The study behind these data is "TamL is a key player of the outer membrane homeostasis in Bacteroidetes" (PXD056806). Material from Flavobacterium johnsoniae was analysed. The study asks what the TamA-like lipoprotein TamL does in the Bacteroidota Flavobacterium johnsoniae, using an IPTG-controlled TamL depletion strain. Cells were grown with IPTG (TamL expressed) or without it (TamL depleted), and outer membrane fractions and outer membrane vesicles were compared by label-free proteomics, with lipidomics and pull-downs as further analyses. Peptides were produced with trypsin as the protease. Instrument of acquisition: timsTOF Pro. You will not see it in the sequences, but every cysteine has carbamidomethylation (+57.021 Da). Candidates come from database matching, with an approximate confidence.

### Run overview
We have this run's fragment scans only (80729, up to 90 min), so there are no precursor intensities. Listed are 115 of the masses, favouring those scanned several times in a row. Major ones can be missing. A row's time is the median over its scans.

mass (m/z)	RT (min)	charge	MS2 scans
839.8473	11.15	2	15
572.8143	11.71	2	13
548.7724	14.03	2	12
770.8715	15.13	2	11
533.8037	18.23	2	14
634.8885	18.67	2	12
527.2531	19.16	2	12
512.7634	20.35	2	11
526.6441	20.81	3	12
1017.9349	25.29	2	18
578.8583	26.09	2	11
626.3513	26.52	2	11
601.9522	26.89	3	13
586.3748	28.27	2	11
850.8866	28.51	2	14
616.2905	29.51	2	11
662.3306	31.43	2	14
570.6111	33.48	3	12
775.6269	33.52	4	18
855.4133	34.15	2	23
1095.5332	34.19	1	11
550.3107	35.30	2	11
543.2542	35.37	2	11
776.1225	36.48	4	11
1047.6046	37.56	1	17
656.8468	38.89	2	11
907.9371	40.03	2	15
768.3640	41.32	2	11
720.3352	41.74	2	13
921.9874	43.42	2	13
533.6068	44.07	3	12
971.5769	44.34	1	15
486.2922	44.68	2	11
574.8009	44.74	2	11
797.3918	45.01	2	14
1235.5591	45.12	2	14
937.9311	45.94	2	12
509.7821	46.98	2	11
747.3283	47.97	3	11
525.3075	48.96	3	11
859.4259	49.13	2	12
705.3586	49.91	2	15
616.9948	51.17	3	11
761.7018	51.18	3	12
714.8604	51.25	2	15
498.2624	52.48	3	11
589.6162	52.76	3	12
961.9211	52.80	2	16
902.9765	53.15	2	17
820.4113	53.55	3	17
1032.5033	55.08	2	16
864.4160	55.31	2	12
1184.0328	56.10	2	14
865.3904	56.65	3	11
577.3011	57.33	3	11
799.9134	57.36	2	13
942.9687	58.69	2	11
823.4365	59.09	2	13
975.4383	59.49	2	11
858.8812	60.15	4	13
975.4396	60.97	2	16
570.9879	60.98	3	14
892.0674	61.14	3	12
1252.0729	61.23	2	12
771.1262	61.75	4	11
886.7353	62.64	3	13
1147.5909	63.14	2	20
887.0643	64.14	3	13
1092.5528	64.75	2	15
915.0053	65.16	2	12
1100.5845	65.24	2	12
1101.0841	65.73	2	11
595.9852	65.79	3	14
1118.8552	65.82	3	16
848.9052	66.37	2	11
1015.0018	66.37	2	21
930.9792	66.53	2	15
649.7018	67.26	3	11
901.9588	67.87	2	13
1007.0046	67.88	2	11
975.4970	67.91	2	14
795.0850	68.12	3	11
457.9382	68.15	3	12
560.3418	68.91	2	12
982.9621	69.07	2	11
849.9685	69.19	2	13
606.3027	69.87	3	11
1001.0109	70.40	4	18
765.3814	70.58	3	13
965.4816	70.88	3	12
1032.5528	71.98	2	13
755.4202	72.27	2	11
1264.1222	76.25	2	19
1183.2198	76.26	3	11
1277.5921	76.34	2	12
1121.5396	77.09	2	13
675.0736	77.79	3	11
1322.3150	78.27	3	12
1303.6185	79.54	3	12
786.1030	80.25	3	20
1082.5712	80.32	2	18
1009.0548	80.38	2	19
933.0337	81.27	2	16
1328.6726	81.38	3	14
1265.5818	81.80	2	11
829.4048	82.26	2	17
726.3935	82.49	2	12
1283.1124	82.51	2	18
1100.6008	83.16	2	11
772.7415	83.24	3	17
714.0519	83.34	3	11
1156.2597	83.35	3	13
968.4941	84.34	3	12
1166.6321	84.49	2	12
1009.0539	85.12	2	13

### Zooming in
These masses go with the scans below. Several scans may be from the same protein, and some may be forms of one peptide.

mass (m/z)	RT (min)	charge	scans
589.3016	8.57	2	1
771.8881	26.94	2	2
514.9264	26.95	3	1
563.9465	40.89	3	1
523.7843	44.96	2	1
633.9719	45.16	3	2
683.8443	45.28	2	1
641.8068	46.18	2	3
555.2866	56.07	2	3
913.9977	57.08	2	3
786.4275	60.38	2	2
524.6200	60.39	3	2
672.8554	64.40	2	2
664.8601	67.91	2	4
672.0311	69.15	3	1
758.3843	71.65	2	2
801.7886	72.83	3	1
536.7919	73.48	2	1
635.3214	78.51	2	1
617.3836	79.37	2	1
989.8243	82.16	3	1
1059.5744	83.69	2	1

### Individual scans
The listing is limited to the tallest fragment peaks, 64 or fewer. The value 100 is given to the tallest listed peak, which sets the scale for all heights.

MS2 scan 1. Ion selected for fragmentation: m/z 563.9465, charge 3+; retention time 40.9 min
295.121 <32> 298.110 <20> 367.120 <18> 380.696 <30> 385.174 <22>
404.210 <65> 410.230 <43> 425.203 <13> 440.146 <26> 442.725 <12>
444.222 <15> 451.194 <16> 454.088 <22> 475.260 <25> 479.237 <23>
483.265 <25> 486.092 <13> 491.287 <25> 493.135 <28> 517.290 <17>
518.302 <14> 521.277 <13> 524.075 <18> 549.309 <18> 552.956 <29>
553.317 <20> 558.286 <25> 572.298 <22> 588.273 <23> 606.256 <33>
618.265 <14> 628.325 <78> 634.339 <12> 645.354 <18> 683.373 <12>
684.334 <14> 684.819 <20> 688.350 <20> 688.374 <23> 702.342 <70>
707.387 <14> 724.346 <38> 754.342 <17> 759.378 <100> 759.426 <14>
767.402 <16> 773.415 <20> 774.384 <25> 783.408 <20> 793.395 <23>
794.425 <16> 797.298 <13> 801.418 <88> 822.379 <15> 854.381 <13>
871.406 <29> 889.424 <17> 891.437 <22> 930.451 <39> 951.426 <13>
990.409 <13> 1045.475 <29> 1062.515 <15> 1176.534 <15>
Marked peaks:
380.696: y7++
404.210: y4+
410.230: b4-H2O+
517.290: y5+
628.325: y6-NH3+
645.354: y6+
684.334: b6-H2O+
702.342: b6+
724.346: y13++
773.415: a7+
783.408: b7-H2O+
801.418: b7+
871.406: y8-H2O+
889.424: y8+
930.451: b8+
1045.475: b9+
Matches:
1. ELGKYE(-h2o)VEDQIDAAK (moderate, 80%)
Source protein: Peptidase family S9B, dipeptidylpeptidase IV domain protein (Fjoh_1419, A5FK22), if the peptide is right

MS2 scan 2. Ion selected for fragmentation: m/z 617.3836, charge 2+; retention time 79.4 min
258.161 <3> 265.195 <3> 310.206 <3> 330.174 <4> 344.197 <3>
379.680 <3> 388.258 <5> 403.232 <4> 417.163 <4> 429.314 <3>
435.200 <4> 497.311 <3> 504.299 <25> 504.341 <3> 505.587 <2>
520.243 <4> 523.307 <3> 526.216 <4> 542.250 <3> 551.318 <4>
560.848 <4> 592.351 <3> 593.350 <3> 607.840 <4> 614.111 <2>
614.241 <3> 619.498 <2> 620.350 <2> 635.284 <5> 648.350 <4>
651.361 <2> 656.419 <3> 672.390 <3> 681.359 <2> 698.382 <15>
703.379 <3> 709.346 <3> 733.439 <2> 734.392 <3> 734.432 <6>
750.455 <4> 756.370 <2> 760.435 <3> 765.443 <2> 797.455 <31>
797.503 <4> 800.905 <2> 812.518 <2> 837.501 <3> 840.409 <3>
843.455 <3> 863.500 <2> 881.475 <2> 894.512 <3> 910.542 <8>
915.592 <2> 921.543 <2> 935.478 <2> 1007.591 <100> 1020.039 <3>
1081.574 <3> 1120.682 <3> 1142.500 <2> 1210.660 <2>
Marked peaks:
388.258: y3+
504.299: y8++
551.318: y4+
560.848: y9++
681.359: y5-NH3+
698.382: y5+
797.455: y6+
910.542: y7+
1007.591: y8+
1120.682: y9+
Matches:
1. ILPLVFYLQK (very high, 99%)
Source protein: ADP-ribosylglycohydrolase (SAMN05444388_10968, A0A1M5RZ48)

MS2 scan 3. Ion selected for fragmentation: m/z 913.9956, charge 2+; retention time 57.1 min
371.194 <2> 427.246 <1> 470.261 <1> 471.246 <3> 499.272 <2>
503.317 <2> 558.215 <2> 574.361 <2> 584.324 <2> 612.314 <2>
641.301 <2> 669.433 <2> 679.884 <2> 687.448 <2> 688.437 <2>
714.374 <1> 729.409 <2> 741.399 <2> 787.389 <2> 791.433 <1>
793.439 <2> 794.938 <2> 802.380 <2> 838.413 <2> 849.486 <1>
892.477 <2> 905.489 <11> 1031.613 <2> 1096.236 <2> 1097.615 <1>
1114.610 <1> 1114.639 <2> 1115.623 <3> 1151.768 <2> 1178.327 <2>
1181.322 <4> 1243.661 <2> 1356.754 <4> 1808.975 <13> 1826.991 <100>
Marked peaks:
471.246: b4+
503.317: y4+
574.361: y5+
584.324: b5+
669.433: y6-H2O+
687.448: y6+
849.486: y15++
905.489: p-NH3++
1097.615: y10-NH3+
1114.610: y10+
1243.661: y11+
1356.754: y12+
1826.991: p+
Matches:
1. EIQ(deam)VIENNQALADKLK (low, 60%)
Source protein: Peptidase family S9B, dipeptidylpeptidase IV domain protein (Fjoh_1419, A5FK22), if the peptide is right

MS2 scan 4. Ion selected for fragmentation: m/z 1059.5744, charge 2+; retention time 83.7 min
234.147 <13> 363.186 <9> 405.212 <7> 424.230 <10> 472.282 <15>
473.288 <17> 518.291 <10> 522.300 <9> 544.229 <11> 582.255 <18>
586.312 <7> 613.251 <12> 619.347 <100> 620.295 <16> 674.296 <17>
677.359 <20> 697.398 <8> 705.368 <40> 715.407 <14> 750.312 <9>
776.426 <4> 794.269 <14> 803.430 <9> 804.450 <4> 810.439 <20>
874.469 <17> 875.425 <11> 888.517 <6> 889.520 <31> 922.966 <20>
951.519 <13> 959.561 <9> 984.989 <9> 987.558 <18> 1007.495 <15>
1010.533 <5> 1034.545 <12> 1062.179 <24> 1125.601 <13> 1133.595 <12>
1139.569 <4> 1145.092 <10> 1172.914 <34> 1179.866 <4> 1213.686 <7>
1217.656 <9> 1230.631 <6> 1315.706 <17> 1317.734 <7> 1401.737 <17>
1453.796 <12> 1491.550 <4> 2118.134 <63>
Marked peaks:
405.212: y3-H2O+
522.300: y4+
619.347: y5+
803.430: b8+
874.469: b9+
888.517: y8+
959.561: y9+
987.558: b10+
1230.631: b13+
1315.706: y13+
1453.796: y15-H2O+
Matches:
1. IESGLFGVAIGDALGVPVEFK (high, 90%)
Source protein: ADP-ribosylglycohydrolase (SAMN05444388_10968, A0A1M5RZ48)

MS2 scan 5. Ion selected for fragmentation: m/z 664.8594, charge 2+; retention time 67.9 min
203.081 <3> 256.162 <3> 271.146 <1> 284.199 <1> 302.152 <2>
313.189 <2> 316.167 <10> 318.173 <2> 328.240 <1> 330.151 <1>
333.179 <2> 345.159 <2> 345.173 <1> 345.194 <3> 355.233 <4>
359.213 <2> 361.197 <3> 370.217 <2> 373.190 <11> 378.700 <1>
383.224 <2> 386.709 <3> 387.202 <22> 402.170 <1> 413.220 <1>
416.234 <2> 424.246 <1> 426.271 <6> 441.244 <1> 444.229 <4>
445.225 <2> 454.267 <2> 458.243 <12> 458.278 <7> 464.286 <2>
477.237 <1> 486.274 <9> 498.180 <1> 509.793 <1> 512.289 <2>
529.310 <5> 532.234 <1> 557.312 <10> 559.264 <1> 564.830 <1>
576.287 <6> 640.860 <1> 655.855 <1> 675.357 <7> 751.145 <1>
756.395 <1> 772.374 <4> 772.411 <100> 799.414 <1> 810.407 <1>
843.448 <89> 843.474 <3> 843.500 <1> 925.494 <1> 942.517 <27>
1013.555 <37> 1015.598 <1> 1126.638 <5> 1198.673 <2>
Marked peaks:
284.199: internal IAV
316.167: b3+
355.233: internal AIAV
359.213: a4+
361.197: y2+
386.709: y6++
387.202: b4+
413.220: y7-H2O++
458.278: a5+
486.274: b5+
557.312: b6+
559.264: y4-NH3+
576.287: y4+
655.855: p-H2O++
675.357: y5+
772.411: y6+
843.448: y7+
925.494: y8-NH3+
942.517: y8+
1013.555: y9+
1126.638: y10+
Matches:
1. MAIAVAPVTNWR (very high, 99%)
Source protein: Peptidase family S9B, dipeptidylpeptidase IV domain protein (Fjoh_1419, A5FK22)

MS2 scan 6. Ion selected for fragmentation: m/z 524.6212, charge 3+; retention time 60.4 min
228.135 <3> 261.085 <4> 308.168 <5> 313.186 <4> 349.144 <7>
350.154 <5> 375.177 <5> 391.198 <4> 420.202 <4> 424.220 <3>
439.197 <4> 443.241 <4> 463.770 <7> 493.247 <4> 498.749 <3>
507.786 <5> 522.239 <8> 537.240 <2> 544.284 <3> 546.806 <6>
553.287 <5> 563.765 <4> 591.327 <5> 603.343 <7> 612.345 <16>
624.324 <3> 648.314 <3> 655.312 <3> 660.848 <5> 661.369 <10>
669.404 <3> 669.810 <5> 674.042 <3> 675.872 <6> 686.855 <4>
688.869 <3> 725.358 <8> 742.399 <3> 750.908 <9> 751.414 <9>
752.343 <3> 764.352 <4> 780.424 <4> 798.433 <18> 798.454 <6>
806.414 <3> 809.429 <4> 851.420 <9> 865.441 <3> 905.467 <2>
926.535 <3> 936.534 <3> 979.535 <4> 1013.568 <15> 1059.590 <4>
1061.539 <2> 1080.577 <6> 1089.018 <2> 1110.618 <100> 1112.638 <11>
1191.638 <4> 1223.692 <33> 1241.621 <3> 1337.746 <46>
Marked peaks:
228.135: internal NL
313.186: internal PSK
349.144: b3+
391.198: internal YNL
463.770: y7++
546.806: y9-H2O++
603.343: y10-H2O++
612.345: y10++
648.314: b11-NH3++
669.404: y5+
742.399: y12-NH3++
750.908: y12++
751.414: y12++ iso1
780.424: y6-H2O+
798.433: y6+
926.535: y7+
1013.568: y8+
1110.618: y9+
1223.692: y10+
1337.746: y11+
Matches:
1. AYNLPSKEYFVLK (very high, 99%)
Source protein: Peptidase family S9B, dipeptidylpeptidase IV domain protein (Fjoh_1419, A5FK22)

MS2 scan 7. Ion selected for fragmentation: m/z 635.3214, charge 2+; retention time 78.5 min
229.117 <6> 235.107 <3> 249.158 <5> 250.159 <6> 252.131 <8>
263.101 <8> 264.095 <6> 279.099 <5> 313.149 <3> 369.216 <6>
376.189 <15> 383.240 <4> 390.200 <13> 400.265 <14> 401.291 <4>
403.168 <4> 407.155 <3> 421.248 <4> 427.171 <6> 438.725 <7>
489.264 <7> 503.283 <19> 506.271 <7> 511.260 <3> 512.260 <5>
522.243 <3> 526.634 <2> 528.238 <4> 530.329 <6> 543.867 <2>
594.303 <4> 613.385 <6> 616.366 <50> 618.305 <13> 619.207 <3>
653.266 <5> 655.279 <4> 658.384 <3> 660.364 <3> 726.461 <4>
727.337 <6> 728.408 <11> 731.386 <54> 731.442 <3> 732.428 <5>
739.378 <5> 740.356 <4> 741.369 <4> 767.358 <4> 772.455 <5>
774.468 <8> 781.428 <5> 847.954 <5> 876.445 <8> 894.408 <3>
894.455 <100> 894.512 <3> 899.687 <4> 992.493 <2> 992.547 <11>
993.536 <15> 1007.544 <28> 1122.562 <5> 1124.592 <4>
Marked peaks:
376.189: b3+
438.725: b7-H2O++
876.445: b7-H2O+
894.455: b7+
1122.562: y9-H2O+
Matches:
1. EFVFGKWNDK (low, 50%)
Source protein: Uncharacterized protein (BKM63_09070, A0A1J7CNB5), if the peptide is right

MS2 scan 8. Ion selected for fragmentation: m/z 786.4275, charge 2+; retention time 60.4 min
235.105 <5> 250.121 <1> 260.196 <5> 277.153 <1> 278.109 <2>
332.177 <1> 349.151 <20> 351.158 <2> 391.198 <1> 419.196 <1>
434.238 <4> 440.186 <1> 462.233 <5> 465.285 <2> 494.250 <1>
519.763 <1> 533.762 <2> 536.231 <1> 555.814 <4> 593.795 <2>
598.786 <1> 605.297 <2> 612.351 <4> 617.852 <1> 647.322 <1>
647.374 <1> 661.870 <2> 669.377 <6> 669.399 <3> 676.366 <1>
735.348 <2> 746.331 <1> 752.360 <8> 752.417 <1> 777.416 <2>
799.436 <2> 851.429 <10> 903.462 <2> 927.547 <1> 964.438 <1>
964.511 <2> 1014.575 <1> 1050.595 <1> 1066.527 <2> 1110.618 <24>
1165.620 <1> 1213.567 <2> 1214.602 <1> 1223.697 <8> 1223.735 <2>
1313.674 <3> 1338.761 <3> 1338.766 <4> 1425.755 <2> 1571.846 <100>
Same neutral mass as scan 6, in a different charge state and at about the same time. Shared peaks include scan 6's b3+, y5+, y9+, y10+ and y10++.
Marked peaks:
235.105: b2+
260.196: y2+
349.151: b3+
391.198: internal YNL
434.238: a4+
462.233: b4+
533.762: b9++
555.814: y9++
598.786: b10-NH3++
612.351: y10++
669.377: y11++
669.399: y5+
752.360: internal PSKEYF
777.416: p-H2O++
903.462: b8+
1066.527: b9+
1110.618: y9+
1213.567: b10+
1223.697: y10+
1425.755: b12+
1571.846: p+
Matches:
1. AYNLPSKEYFVLK (very high, 99%)
Source protein: Peptidase family S9B, dipeptidylpeptidase IV domain protein (Fjoh_1419, A5FK22)

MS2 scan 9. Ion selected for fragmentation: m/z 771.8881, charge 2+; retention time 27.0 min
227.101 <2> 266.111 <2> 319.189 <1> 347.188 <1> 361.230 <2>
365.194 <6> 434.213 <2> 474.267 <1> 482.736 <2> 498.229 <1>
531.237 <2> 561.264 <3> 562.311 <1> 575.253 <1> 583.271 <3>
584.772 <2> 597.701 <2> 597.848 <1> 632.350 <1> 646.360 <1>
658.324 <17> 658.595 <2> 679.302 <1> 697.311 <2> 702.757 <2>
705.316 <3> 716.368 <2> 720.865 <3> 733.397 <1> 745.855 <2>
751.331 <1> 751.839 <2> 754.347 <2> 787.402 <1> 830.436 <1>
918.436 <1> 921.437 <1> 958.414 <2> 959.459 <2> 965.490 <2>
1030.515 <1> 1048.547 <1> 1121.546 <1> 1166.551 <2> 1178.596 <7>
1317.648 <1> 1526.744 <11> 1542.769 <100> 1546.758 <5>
Marked peaks:
347.188: b3-H2O+
365.194: b3+
474.267: y4+
482.736: b9-H2O++
583.271: b5+
658.324: y12++
679.302: b6-H2O+
697.311: b6+
716.368: y7-NH3+
733.397: y7+
1030.515: y10-NH3+
1178.596: y11+
1542.769: p+
Matches:
1. NIHMSNITASNVNK (high, 90%)
Source protein: Polygalacturonase-like protein Glycoside hydrolase family 28 (Fjoh_4088, A5FCH6)

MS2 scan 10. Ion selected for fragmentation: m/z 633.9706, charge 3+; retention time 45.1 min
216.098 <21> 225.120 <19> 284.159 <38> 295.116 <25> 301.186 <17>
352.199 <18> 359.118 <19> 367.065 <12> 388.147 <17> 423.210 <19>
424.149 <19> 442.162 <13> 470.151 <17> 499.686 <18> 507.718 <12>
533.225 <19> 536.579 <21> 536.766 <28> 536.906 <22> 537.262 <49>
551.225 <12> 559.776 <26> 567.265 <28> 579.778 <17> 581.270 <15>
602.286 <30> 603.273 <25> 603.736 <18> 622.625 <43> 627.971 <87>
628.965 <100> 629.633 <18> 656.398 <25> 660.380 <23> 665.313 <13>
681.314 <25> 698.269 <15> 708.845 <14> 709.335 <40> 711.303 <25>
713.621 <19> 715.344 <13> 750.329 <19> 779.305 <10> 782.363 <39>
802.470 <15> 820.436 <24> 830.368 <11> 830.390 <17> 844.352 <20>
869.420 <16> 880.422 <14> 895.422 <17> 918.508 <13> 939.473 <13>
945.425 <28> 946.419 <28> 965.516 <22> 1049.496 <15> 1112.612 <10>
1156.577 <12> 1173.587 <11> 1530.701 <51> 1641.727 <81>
Marked peaks:
225.120: b2-NH3+
352.199: b3-H2O+
359.118: internal NDE
537.262: y8++
559.776: b9++
567.265: y4+
581.270: b5-H2O+
627.971: p-H2O+++
681.314: y5+
711.303: b6-NH3+
715.344: b12-H2O++
782.363: y6+
945.425: y7+
946.419: y7+ iso1
1530.701: y12+
1641.727: y13-NH3+
Matches:
1. QLQNDEVKYTNNFMR (very high, 99%)
Source protein: Protoporphyrinogen IX oxidase (SAMN05444388_108116, A0A1M5RFV5)

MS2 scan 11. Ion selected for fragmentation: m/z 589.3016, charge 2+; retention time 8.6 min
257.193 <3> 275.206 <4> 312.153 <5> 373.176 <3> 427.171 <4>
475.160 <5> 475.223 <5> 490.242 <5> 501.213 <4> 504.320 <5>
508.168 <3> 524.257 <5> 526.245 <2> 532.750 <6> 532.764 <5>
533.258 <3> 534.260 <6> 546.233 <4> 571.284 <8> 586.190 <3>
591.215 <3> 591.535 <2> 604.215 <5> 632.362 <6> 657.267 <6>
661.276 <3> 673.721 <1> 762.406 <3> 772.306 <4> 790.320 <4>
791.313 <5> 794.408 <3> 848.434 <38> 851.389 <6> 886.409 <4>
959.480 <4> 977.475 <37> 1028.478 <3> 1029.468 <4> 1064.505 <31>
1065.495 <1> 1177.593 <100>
Marked peaks:
275.206: y2+
312.153: b3-H2O+
532.764: y9++
546.233: b5+
632.362: y5+
657.267: b6-H2O+
848.434: y7+
959.480: y8-H2O+
977.475: y8+
1064.505: y9+
1177.593: p+
Matches:
1. ISESEEEVKK (very high, 99%)
Source protein: DNA polymerase III subunit alpha (Fjoh_1310, A5FKC9)

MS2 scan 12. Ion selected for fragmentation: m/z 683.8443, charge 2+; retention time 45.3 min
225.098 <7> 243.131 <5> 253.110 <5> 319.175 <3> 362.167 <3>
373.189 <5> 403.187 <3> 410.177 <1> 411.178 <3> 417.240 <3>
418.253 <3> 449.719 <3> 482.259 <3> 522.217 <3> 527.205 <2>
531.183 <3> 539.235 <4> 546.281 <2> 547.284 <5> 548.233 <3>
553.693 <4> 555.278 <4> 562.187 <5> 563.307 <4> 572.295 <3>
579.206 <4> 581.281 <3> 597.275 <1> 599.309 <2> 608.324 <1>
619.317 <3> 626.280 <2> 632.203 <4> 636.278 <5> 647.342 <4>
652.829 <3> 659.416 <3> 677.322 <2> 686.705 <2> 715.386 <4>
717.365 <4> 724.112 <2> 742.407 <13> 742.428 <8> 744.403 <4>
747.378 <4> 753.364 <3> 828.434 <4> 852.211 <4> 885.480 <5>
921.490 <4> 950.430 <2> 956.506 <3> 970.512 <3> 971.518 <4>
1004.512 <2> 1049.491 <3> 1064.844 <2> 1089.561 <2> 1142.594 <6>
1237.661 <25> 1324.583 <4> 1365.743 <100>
Marked peaks:
225.098: b2+
411.178: b3+
417.240: y4+
546.281: y5+
742.407: y7+
950.430: b8+
956.506: y9+
1049.491: b9+
1142.594: y10+
Matches:
1. SHWDVPVEVGNK (high, 90%)
Source protein: Endonuclease/exonuclease/phosphatase domain-containing protein (Fjoh_3412, A5FED8)

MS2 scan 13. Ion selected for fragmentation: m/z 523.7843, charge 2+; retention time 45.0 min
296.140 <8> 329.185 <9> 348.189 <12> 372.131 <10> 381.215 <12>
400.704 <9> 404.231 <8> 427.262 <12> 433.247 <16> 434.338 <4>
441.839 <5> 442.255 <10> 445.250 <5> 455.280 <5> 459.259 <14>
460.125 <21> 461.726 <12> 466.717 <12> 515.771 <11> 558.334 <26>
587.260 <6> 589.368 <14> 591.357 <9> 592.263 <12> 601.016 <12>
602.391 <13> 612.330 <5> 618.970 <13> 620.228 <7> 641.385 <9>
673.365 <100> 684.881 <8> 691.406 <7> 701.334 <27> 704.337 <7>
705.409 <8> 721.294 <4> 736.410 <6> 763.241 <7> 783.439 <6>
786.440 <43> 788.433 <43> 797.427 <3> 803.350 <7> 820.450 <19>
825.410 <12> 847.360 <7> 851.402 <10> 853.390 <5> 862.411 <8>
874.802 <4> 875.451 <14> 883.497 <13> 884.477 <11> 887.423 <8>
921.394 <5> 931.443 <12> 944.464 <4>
Marked peaks:
433.247: y8-H2O++
442.255: y8++
459.259: y4+
558.334: y5+
673.365: y6+
786.440: y7+
883.497: y8+
Matches:
1. YPIDVNAVR (very high, 99%)
Source protein: Endonuclease/exonuclease/phosphatase domain-containing protein (Fjoh_3412, A5FED8)

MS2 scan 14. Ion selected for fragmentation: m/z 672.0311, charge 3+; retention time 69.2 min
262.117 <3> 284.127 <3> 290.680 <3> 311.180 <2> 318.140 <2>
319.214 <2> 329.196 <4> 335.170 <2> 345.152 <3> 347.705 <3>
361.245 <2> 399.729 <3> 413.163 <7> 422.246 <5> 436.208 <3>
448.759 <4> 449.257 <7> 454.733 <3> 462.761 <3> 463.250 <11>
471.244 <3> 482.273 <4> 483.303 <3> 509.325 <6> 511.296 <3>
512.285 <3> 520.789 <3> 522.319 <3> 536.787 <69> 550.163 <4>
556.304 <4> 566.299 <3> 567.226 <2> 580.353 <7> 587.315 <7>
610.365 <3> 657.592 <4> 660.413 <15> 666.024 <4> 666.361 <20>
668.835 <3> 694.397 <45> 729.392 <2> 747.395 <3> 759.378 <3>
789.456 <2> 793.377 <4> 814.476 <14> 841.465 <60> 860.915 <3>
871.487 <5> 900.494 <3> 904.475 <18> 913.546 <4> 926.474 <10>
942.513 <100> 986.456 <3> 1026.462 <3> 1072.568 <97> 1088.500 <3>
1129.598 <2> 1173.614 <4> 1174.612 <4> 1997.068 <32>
Marked peaks:
262.117: internal NF
290.680: b6++
311.180: b3+
347.705: b7++
462.761: b9-H2O++
463.250: b9-NH3++
509.325: b5+
536.787: y10++
580.353: b6+
587.315: y11++
660.413: y6+
666.024: p-H2O+++
666.361: p-NH3+++
668.835: b13-H2O++
694.397: b7+
789.456: y7+
841.465: b8+
904.475: y8+
942.513: b9+
1072.568: y10+
1173.614: y11+
1174.612: y11+ iso1
Matches:
1. GRPVVANFTPADEPFVIGK (very high, 99%)
Source protein: Transketolase (SAMN05444388_10327, A0A1M5KEY9)

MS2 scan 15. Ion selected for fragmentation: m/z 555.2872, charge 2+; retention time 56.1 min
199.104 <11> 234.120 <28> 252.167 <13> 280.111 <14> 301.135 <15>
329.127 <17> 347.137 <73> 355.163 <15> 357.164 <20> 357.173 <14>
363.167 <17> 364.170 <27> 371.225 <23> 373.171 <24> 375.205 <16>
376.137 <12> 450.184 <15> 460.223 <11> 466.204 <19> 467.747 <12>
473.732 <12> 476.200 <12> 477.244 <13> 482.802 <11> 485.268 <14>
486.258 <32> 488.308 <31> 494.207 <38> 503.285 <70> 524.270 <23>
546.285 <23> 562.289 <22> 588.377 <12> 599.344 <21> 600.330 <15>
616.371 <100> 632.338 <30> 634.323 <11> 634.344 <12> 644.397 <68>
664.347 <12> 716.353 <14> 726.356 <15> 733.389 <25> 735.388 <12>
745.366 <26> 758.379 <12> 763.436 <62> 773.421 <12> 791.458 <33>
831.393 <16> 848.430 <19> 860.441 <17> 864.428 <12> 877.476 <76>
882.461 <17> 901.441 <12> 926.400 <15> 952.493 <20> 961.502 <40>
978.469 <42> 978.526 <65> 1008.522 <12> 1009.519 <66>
Marked peaks:
329.127: b3-H2O+
347.137: b3+
357.173: y3-H2O+
363.167: internal TNF
375.205: internal NFI
476.200: b4-H2O+
485.268: y4-H2O+
486.258: y4-NH3+
494.207: b4+
503.285: y4+
546.285: p-H2O++
599.344: y5-NH3+
616.371: y5+
735.388: b6+
763.436: y6+
860.441: y7-NH3+
864.428: b7+
877.476: y7+
961.502: y8-NH3+
978.469: b8+
978.526: y8+
Matches:
1. MTNFIKENL (very high, 99%)
Source protein: Peptidase family S9B, dipeptidylpeptidase IV domain protein (Fjoh_1419, A5FK22)

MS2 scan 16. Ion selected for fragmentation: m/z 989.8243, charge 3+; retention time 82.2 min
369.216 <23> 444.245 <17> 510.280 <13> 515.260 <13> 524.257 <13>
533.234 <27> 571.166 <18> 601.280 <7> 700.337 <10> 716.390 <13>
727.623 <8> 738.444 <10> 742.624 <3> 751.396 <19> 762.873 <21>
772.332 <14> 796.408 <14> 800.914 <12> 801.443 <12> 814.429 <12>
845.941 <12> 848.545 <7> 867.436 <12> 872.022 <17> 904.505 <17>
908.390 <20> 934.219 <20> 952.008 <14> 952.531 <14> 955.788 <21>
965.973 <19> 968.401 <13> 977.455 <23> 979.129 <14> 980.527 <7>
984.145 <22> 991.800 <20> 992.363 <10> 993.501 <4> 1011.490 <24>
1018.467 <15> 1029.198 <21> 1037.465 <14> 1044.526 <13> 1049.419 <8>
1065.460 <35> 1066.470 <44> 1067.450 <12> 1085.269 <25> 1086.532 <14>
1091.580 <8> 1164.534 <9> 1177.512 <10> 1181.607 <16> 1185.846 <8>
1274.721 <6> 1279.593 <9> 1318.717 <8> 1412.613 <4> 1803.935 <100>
Marked peaks:
369.216: b4+
533.234: y9++
700.337: b7-NH3+
968.401: y8+
984.145: p-NH3+++
1065.460: y9+
1066.470: y9+ iso1
1164.534: y10+
1803.935: b16+
Matches:
1. LPASYANFLILNNCVLVPTFNDSNDR (low, 60%)
Source protein: Agmatine deiminase (SAMN05444388_104171, A0A1M6V0T3), if the peptide is right

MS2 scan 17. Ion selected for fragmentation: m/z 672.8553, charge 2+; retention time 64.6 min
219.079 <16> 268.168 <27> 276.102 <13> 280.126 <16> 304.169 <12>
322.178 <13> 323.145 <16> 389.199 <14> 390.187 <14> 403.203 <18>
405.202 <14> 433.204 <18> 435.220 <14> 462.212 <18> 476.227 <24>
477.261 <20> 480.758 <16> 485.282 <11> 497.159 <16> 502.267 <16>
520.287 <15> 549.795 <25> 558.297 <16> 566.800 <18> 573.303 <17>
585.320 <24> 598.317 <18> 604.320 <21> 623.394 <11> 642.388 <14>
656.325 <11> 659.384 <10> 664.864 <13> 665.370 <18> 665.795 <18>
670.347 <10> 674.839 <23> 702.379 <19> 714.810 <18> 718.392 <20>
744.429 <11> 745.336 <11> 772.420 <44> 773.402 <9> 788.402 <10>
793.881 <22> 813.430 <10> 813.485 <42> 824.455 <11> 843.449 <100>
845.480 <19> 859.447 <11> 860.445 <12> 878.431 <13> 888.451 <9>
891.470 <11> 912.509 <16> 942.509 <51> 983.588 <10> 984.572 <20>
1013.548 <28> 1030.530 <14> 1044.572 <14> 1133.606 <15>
Against scan 5, this peptide measures about 15.99 Da heavier. Shared peaks include that scan's y7+, y8+ and y9+. Shifted by that mass: that scan's b4+ to 403.203, b5+ to 502.267, b6+ to 573.303.
Marked peaks:
219.079: b2+
304.169: a3+
403.203: b4+
502.267: b5+
573.303: b6+
670.347: b7+
843.449: y7+
942.509: y8+
1013.548: y9+
Matches:
1. M(ox)AIAVAPVTNWR (very high, 99%)
Source protein: Peptidase family S9B, dipeptidylpeptidase IV domain protein (Fjoh_1419, A5FK22)

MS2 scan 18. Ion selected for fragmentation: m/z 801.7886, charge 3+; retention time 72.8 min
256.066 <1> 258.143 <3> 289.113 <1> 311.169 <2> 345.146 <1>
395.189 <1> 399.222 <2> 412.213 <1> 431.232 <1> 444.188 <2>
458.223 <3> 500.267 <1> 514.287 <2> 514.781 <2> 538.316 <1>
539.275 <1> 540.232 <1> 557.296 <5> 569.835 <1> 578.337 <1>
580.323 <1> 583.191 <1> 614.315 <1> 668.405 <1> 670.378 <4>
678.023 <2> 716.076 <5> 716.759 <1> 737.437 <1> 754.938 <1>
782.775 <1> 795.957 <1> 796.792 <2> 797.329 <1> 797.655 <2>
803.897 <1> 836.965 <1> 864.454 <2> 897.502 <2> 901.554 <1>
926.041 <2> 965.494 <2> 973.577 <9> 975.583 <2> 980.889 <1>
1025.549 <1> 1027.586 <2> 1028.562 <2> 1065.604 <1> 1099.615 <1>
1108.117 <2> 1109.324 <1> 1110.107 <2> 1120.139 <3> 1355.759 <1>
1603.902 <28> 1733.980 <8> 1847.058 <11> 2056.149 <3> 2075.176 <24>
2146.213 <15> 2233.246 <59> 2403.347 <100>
Marked peaks:
258.143: b3+
311.169: b4-H2O+
458.223: b5+
514.287: y9++
539.275: b6-H2O+
557.296: b6+
578.337: y10++
670.378: b7+
716.076: y19+++
737.437: b14++
897.502: b9+
973.577: y17++
1027.586: y9+
1108.117: y20-H2O++
1120.139: b21-H2O++
1733.980: y15+
1847.058: y16+
2075.176: y18+
2146.213: y19+
2233.246: y20+
2403.347: p+
Matches:
1. GISAEVINIHTIKPLDEEAILK (high, 90%)
Source protein: Transketolase (SAMN05444388_10327, A0A1M5KEY9)

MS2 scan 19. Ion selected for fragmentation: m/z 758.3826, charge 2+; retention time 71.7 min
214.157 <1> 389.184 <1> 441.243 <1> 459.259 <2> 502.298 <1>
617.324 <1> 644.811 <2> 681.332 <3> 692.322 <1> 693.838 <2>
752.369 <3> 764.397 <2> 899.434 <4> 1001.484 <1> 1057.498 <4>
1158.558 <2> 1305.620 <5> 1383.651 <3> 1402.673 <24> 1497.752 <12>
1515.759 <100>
Marked peaks:
441.243: b4-H2O+
459.259: b4+
617.324: b6+
681.332: y6+
752.369: y7+
764.397: b7+
899.434: y8+
1057.498: y10+
1158.558: y11+
1305.620: y12+
1402.673: y13+
1515.759: p+
Matches:
1. IPFTGTFANFSTGR (very high, 99%)
Source protein: Transketolase (SAMN05444388_10327, A0A1M5KEY9)

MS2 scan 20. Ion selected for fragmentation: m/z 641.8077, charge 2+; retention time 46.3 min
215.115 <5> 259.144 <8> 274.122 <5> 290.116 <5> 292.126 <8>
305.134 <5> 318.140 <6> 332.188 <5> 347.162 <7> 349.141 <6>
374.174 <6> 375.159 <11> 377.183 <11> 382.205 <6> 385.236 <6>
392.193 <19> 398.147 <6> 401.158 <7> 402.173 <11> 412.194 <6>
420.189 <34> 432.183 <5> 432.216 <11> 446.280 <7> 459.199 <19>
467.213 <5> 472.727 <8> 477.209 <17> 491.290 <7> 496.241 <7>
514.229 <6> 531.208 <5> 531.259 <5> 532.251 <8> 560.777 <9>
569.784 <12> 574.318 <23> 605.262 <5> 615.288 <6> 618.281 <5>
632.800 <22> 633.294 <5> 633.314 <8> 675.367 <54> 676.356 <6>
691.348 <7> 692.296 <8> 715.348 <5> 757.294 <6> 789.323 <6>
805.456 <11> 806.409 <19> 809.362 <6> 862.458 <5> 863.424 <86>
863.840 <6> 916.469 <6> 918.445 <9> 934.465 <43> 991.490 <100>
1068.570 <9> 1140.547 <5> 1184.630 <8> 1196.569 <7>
Marked peaks:
274.122: b3-H2O+
290.116: internal GMT
292.126: b3+
332.188: y3+
392.193: a5+
402.173: b5-H2O+
420.189: b5+
432.216: y8++
459.199: b6-H2O+
477.209: b6+
496.241: y10++
560.777: y11-H2O++
569.784: y11++
574.318: y5+
632.800: p-H2O++
633.294: p-NH3++
675.367: y6+
806.409: y7+
863.424: y8+
916.469: y9-H2O+
934.465: y9+
991.490: y10+
Matches:
1. SGFGAGMTELGQK (very high, 99%)
Source protein: Transketolase (SAMN05444388_10327, A0A1M5KEY9)

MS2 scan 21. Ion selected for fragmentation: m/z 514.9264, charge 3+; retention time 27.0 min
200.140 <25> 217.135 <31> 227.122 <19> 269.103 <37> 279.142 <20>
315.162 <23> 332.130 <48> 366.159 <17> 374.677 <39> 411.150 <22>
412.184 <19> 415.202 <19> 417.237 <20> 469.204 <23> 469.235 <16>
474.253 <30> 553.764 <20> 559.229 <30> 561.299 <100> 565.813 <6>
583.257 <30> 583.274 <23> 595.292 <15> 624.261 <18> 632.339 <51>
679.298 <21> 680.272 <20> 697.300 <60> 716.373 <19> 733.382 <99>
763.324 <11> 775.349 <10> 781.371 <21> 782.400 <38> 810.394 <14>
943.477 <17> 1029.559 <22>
Same neutral mass as scan 9, in a different charge state and at about the same time. Recurring here: that scan's b5+, b6+ and y7+.
Marked peaks:
200.140: a2+
561.299: y5+
583.257: b5+
583.274: b11-H2O++
632.339: y6+
679.298: b6-H2O+
680.272: b6-NH3+
697.300: b6+
733.382: y7+
782.400: a7+
810.394: b7+
943.477: y9-NH3+
Matches:
1. NIHMSNITASNVNK (high, 90%)
Source protein: Polygalacturonase-like protein Glycoside hydrolase family 28 (Fjoh_4088, A5FCH6)

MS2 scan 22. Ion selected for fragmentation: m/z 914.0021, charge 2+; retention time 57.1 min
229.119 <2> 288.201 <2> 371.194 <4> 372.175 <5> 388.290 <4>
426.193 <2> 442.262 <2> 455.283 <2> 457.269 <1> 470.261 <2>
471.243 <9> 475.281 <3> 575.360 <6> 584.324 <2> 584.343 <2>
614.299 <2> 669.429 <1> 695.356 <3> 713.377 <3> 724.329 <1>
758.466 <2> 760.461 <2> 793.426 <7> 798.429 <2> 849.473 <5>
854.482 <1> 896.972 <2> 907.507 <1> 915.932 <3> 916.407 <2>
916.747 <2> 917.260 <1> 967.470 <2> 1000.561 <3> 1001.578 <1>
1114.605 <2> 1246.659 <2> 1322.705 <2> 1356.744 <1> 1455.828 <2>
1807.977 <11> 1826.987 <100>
Marked peaks:
372.175: b3+
388.290: y3+
471.243: b4+
584.324: b5+
669.429: y6-H2O+
695.356: b6-H2O+
713.377: b6+
758.466: y7+
849.473: y15++
1000.561: y9+
1114.605: y10+
1356.744: y12+
1455.828: y13+
1826.987: p+
Matches:
1. EIQ(deam)VIENNQALADKLK (very high, 98%)
Source protein: Peptidase family S9B, dipeptidylpeptidase IV domain protein (Fjoh_1419, A5FK22)

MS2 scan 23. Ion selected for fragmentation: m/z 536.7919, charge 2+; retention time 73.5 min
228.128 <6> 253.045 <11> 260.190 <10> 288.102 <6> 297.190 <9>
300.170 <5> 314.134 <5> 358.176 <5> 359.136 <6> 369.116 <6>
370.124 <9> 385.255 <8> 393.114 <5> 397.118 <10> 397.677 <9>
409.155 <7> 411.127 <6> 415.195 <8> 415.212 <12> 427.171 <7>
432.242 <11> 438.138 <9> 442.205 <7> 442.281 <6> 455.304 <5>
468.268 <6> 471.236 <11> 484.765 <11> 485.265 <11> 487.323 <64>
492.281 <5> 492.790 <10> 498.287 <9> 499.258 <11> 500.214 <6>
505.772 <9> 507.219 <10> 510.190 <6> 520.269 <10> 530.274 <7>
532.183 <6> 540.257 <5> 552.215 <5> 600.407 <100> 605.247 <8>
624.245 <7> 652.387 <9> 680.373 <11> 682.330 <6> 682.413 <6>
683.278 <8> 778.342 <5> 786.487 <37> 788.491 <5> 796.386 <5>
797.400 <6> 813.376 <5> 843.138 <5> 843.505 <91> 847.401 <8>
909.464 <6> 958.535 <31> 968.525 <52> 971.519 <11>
Marked peaks:
300.170: internal WL
359.136: internal DGW
471.236: internal GWLN
487.323: y4+
600.407: y5+
683.278: b6-NH3+
786.487: y6+
843.505: y7+
958.535: y8+
Matches:
1. NDGWLNILK (very high, 99%)
Source protein: Polygalacturonase-like protein Glycoside hydrolase family 28 (Fjoh_4088, A5FCH6)

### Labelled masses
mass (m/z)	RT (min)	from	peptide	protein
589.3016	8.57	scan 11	ISESEEEVKK	DNA polymerase III subunit alpha (A5FKC9)
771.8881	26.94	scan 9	NIHMSNITASNVNK	Polygalacturonase-like protein Glycoside hydrolase family 28 (A5FCH6)
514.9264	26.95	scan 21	NIHMSNITASNVNK	Polygalacturonase-like protein Glycoside hydrolase family 28 (A5FCH6)
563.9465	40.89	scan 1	ELGKYE(-h2o)VEDQIDAAK (uncertain)	Peptidase family S9B, dipeptidylpeptidase IV domain protein (A5FK22), if the peptide is right
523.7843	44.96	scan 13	YPIDVNAVR	Endonuclease/exonuclease/phosphatase domain-containing protein (A5FED8)
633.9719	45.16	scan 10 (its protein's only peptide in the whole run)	QLQNDEVKYTNNFMR	Protoporphyrinogen IX oxidase (A0A1M5RFV5) (rests on one peptide)
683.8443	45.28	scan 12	SHWDVPVEVGNK	Endonuclease/exonuclease/phosphatase domain-containing protein (A5FED8)
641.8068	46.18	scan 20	SGFGAGMTELGQK	Transketolase (A0A1M5KEY9)
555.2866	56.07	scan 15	MTNFIKENL	Peptidase family S9B, dipeptidylpeptidase IV domain protein (A5FK22)
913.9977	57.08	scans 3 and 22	EIQ(deam)VIENNQALADKLK	Peptidase family S9B, dipeptidylpeptidase IV domain protein (A5FK22)
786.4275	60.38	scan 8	AYNLPSKEYFVLK	Peptidase family S9B, dipeptidylpeptidase IV domain protein (A5FK22)
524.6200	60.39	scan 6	AYNLPSKEYFVLK	Peptidase family S9B, dipeptidylpeptidase IV domain protein (A5FK22)
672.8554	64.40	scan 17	M(ox)AIAVAPVTNWR	Peptidase family S9B, dipeptidylpeptidase IV domain protein (A5FK22)
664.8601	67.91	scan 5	MAIAVAPVTNWR	Peptidase family S9B, dipeptidylpeptidase IV domain protein (A5FK22)
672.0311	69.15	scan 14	GRPVVANFTPADEPFVIGK	Transketolase (A0A1M5KEY9)
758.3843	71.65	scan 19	IPFTGTFANFSTGR	Transketolase (A0A1M5KEY9)
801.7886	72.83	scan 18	GISAEVINIHTIKPLDEEAILK	Transketolase (A0A1M5KEY9)
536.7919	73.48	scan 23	NDGWLNILK	Polygalacturonase-like protein Glycoside hydrolase family 28 (A5FCH6)
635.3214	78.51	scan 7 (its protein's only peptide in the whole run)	EFVFGKWNDK (uncertain)	Uncharacterized protein (A0A1J7CNB5), if the peptide is right (rests on one peptide)
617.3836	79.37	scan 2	ILPLVFYLQK	ADP-ribosylglycohydrolase (A0A1M5RZ48)
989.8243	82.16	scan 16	LPASYANFLILNNCVLVPTFNDSNDR (uncertain)	Agmatine deiminase (A0A1M6V0T3), if the peptide is right
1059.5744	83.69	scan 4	IESGLFGVAIGDALGVPVEFK	ADP-ribosylglycohydrolase (A0A1M5RZ48)

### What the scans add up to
- Scans 2 and 4: 2 peptides of ADP-ribosylglycohydrolase (SAMN05444388_10968, A0A1M5RZ48). These scans cover residues 5-25 and 132-141 of its 312 residues.
- Scans 5, 6, 8, 15, 17 and 22: 4 peptides of Peptidase family S9B, dipeptidylpeptidase IV domain protein (Fjoh_1419, A5FK22). These scans cover residues 450-478, 612-623 and 715-723 of its 723 residues. Scans 1 and 3 may belong here too.
- Scans 9, 21 and 23: 2 peptides of Polygalacturonase-like protein Glycoside hydrolase family 28 (Fjoh_4088, A5FCH6). These scans cover residues 20-28 and 373-386 of its 522 residues.
- Scans 12 and 13: 2 peptides of Endonuclease/exonuclease/phosphatase domain-containing protein (Fjoh_3412, A5FED8). These scans cover residues 166-174 and 213-224 of its 394 residues.
- Scans 14, 18, 19 and 20: 4 peptides of Transketolase (SAMN05444388_10327, A0A1M5KEY9). These scans cover residues 14-26, 77-90, 169-187 and 220-241 of its 317 residues.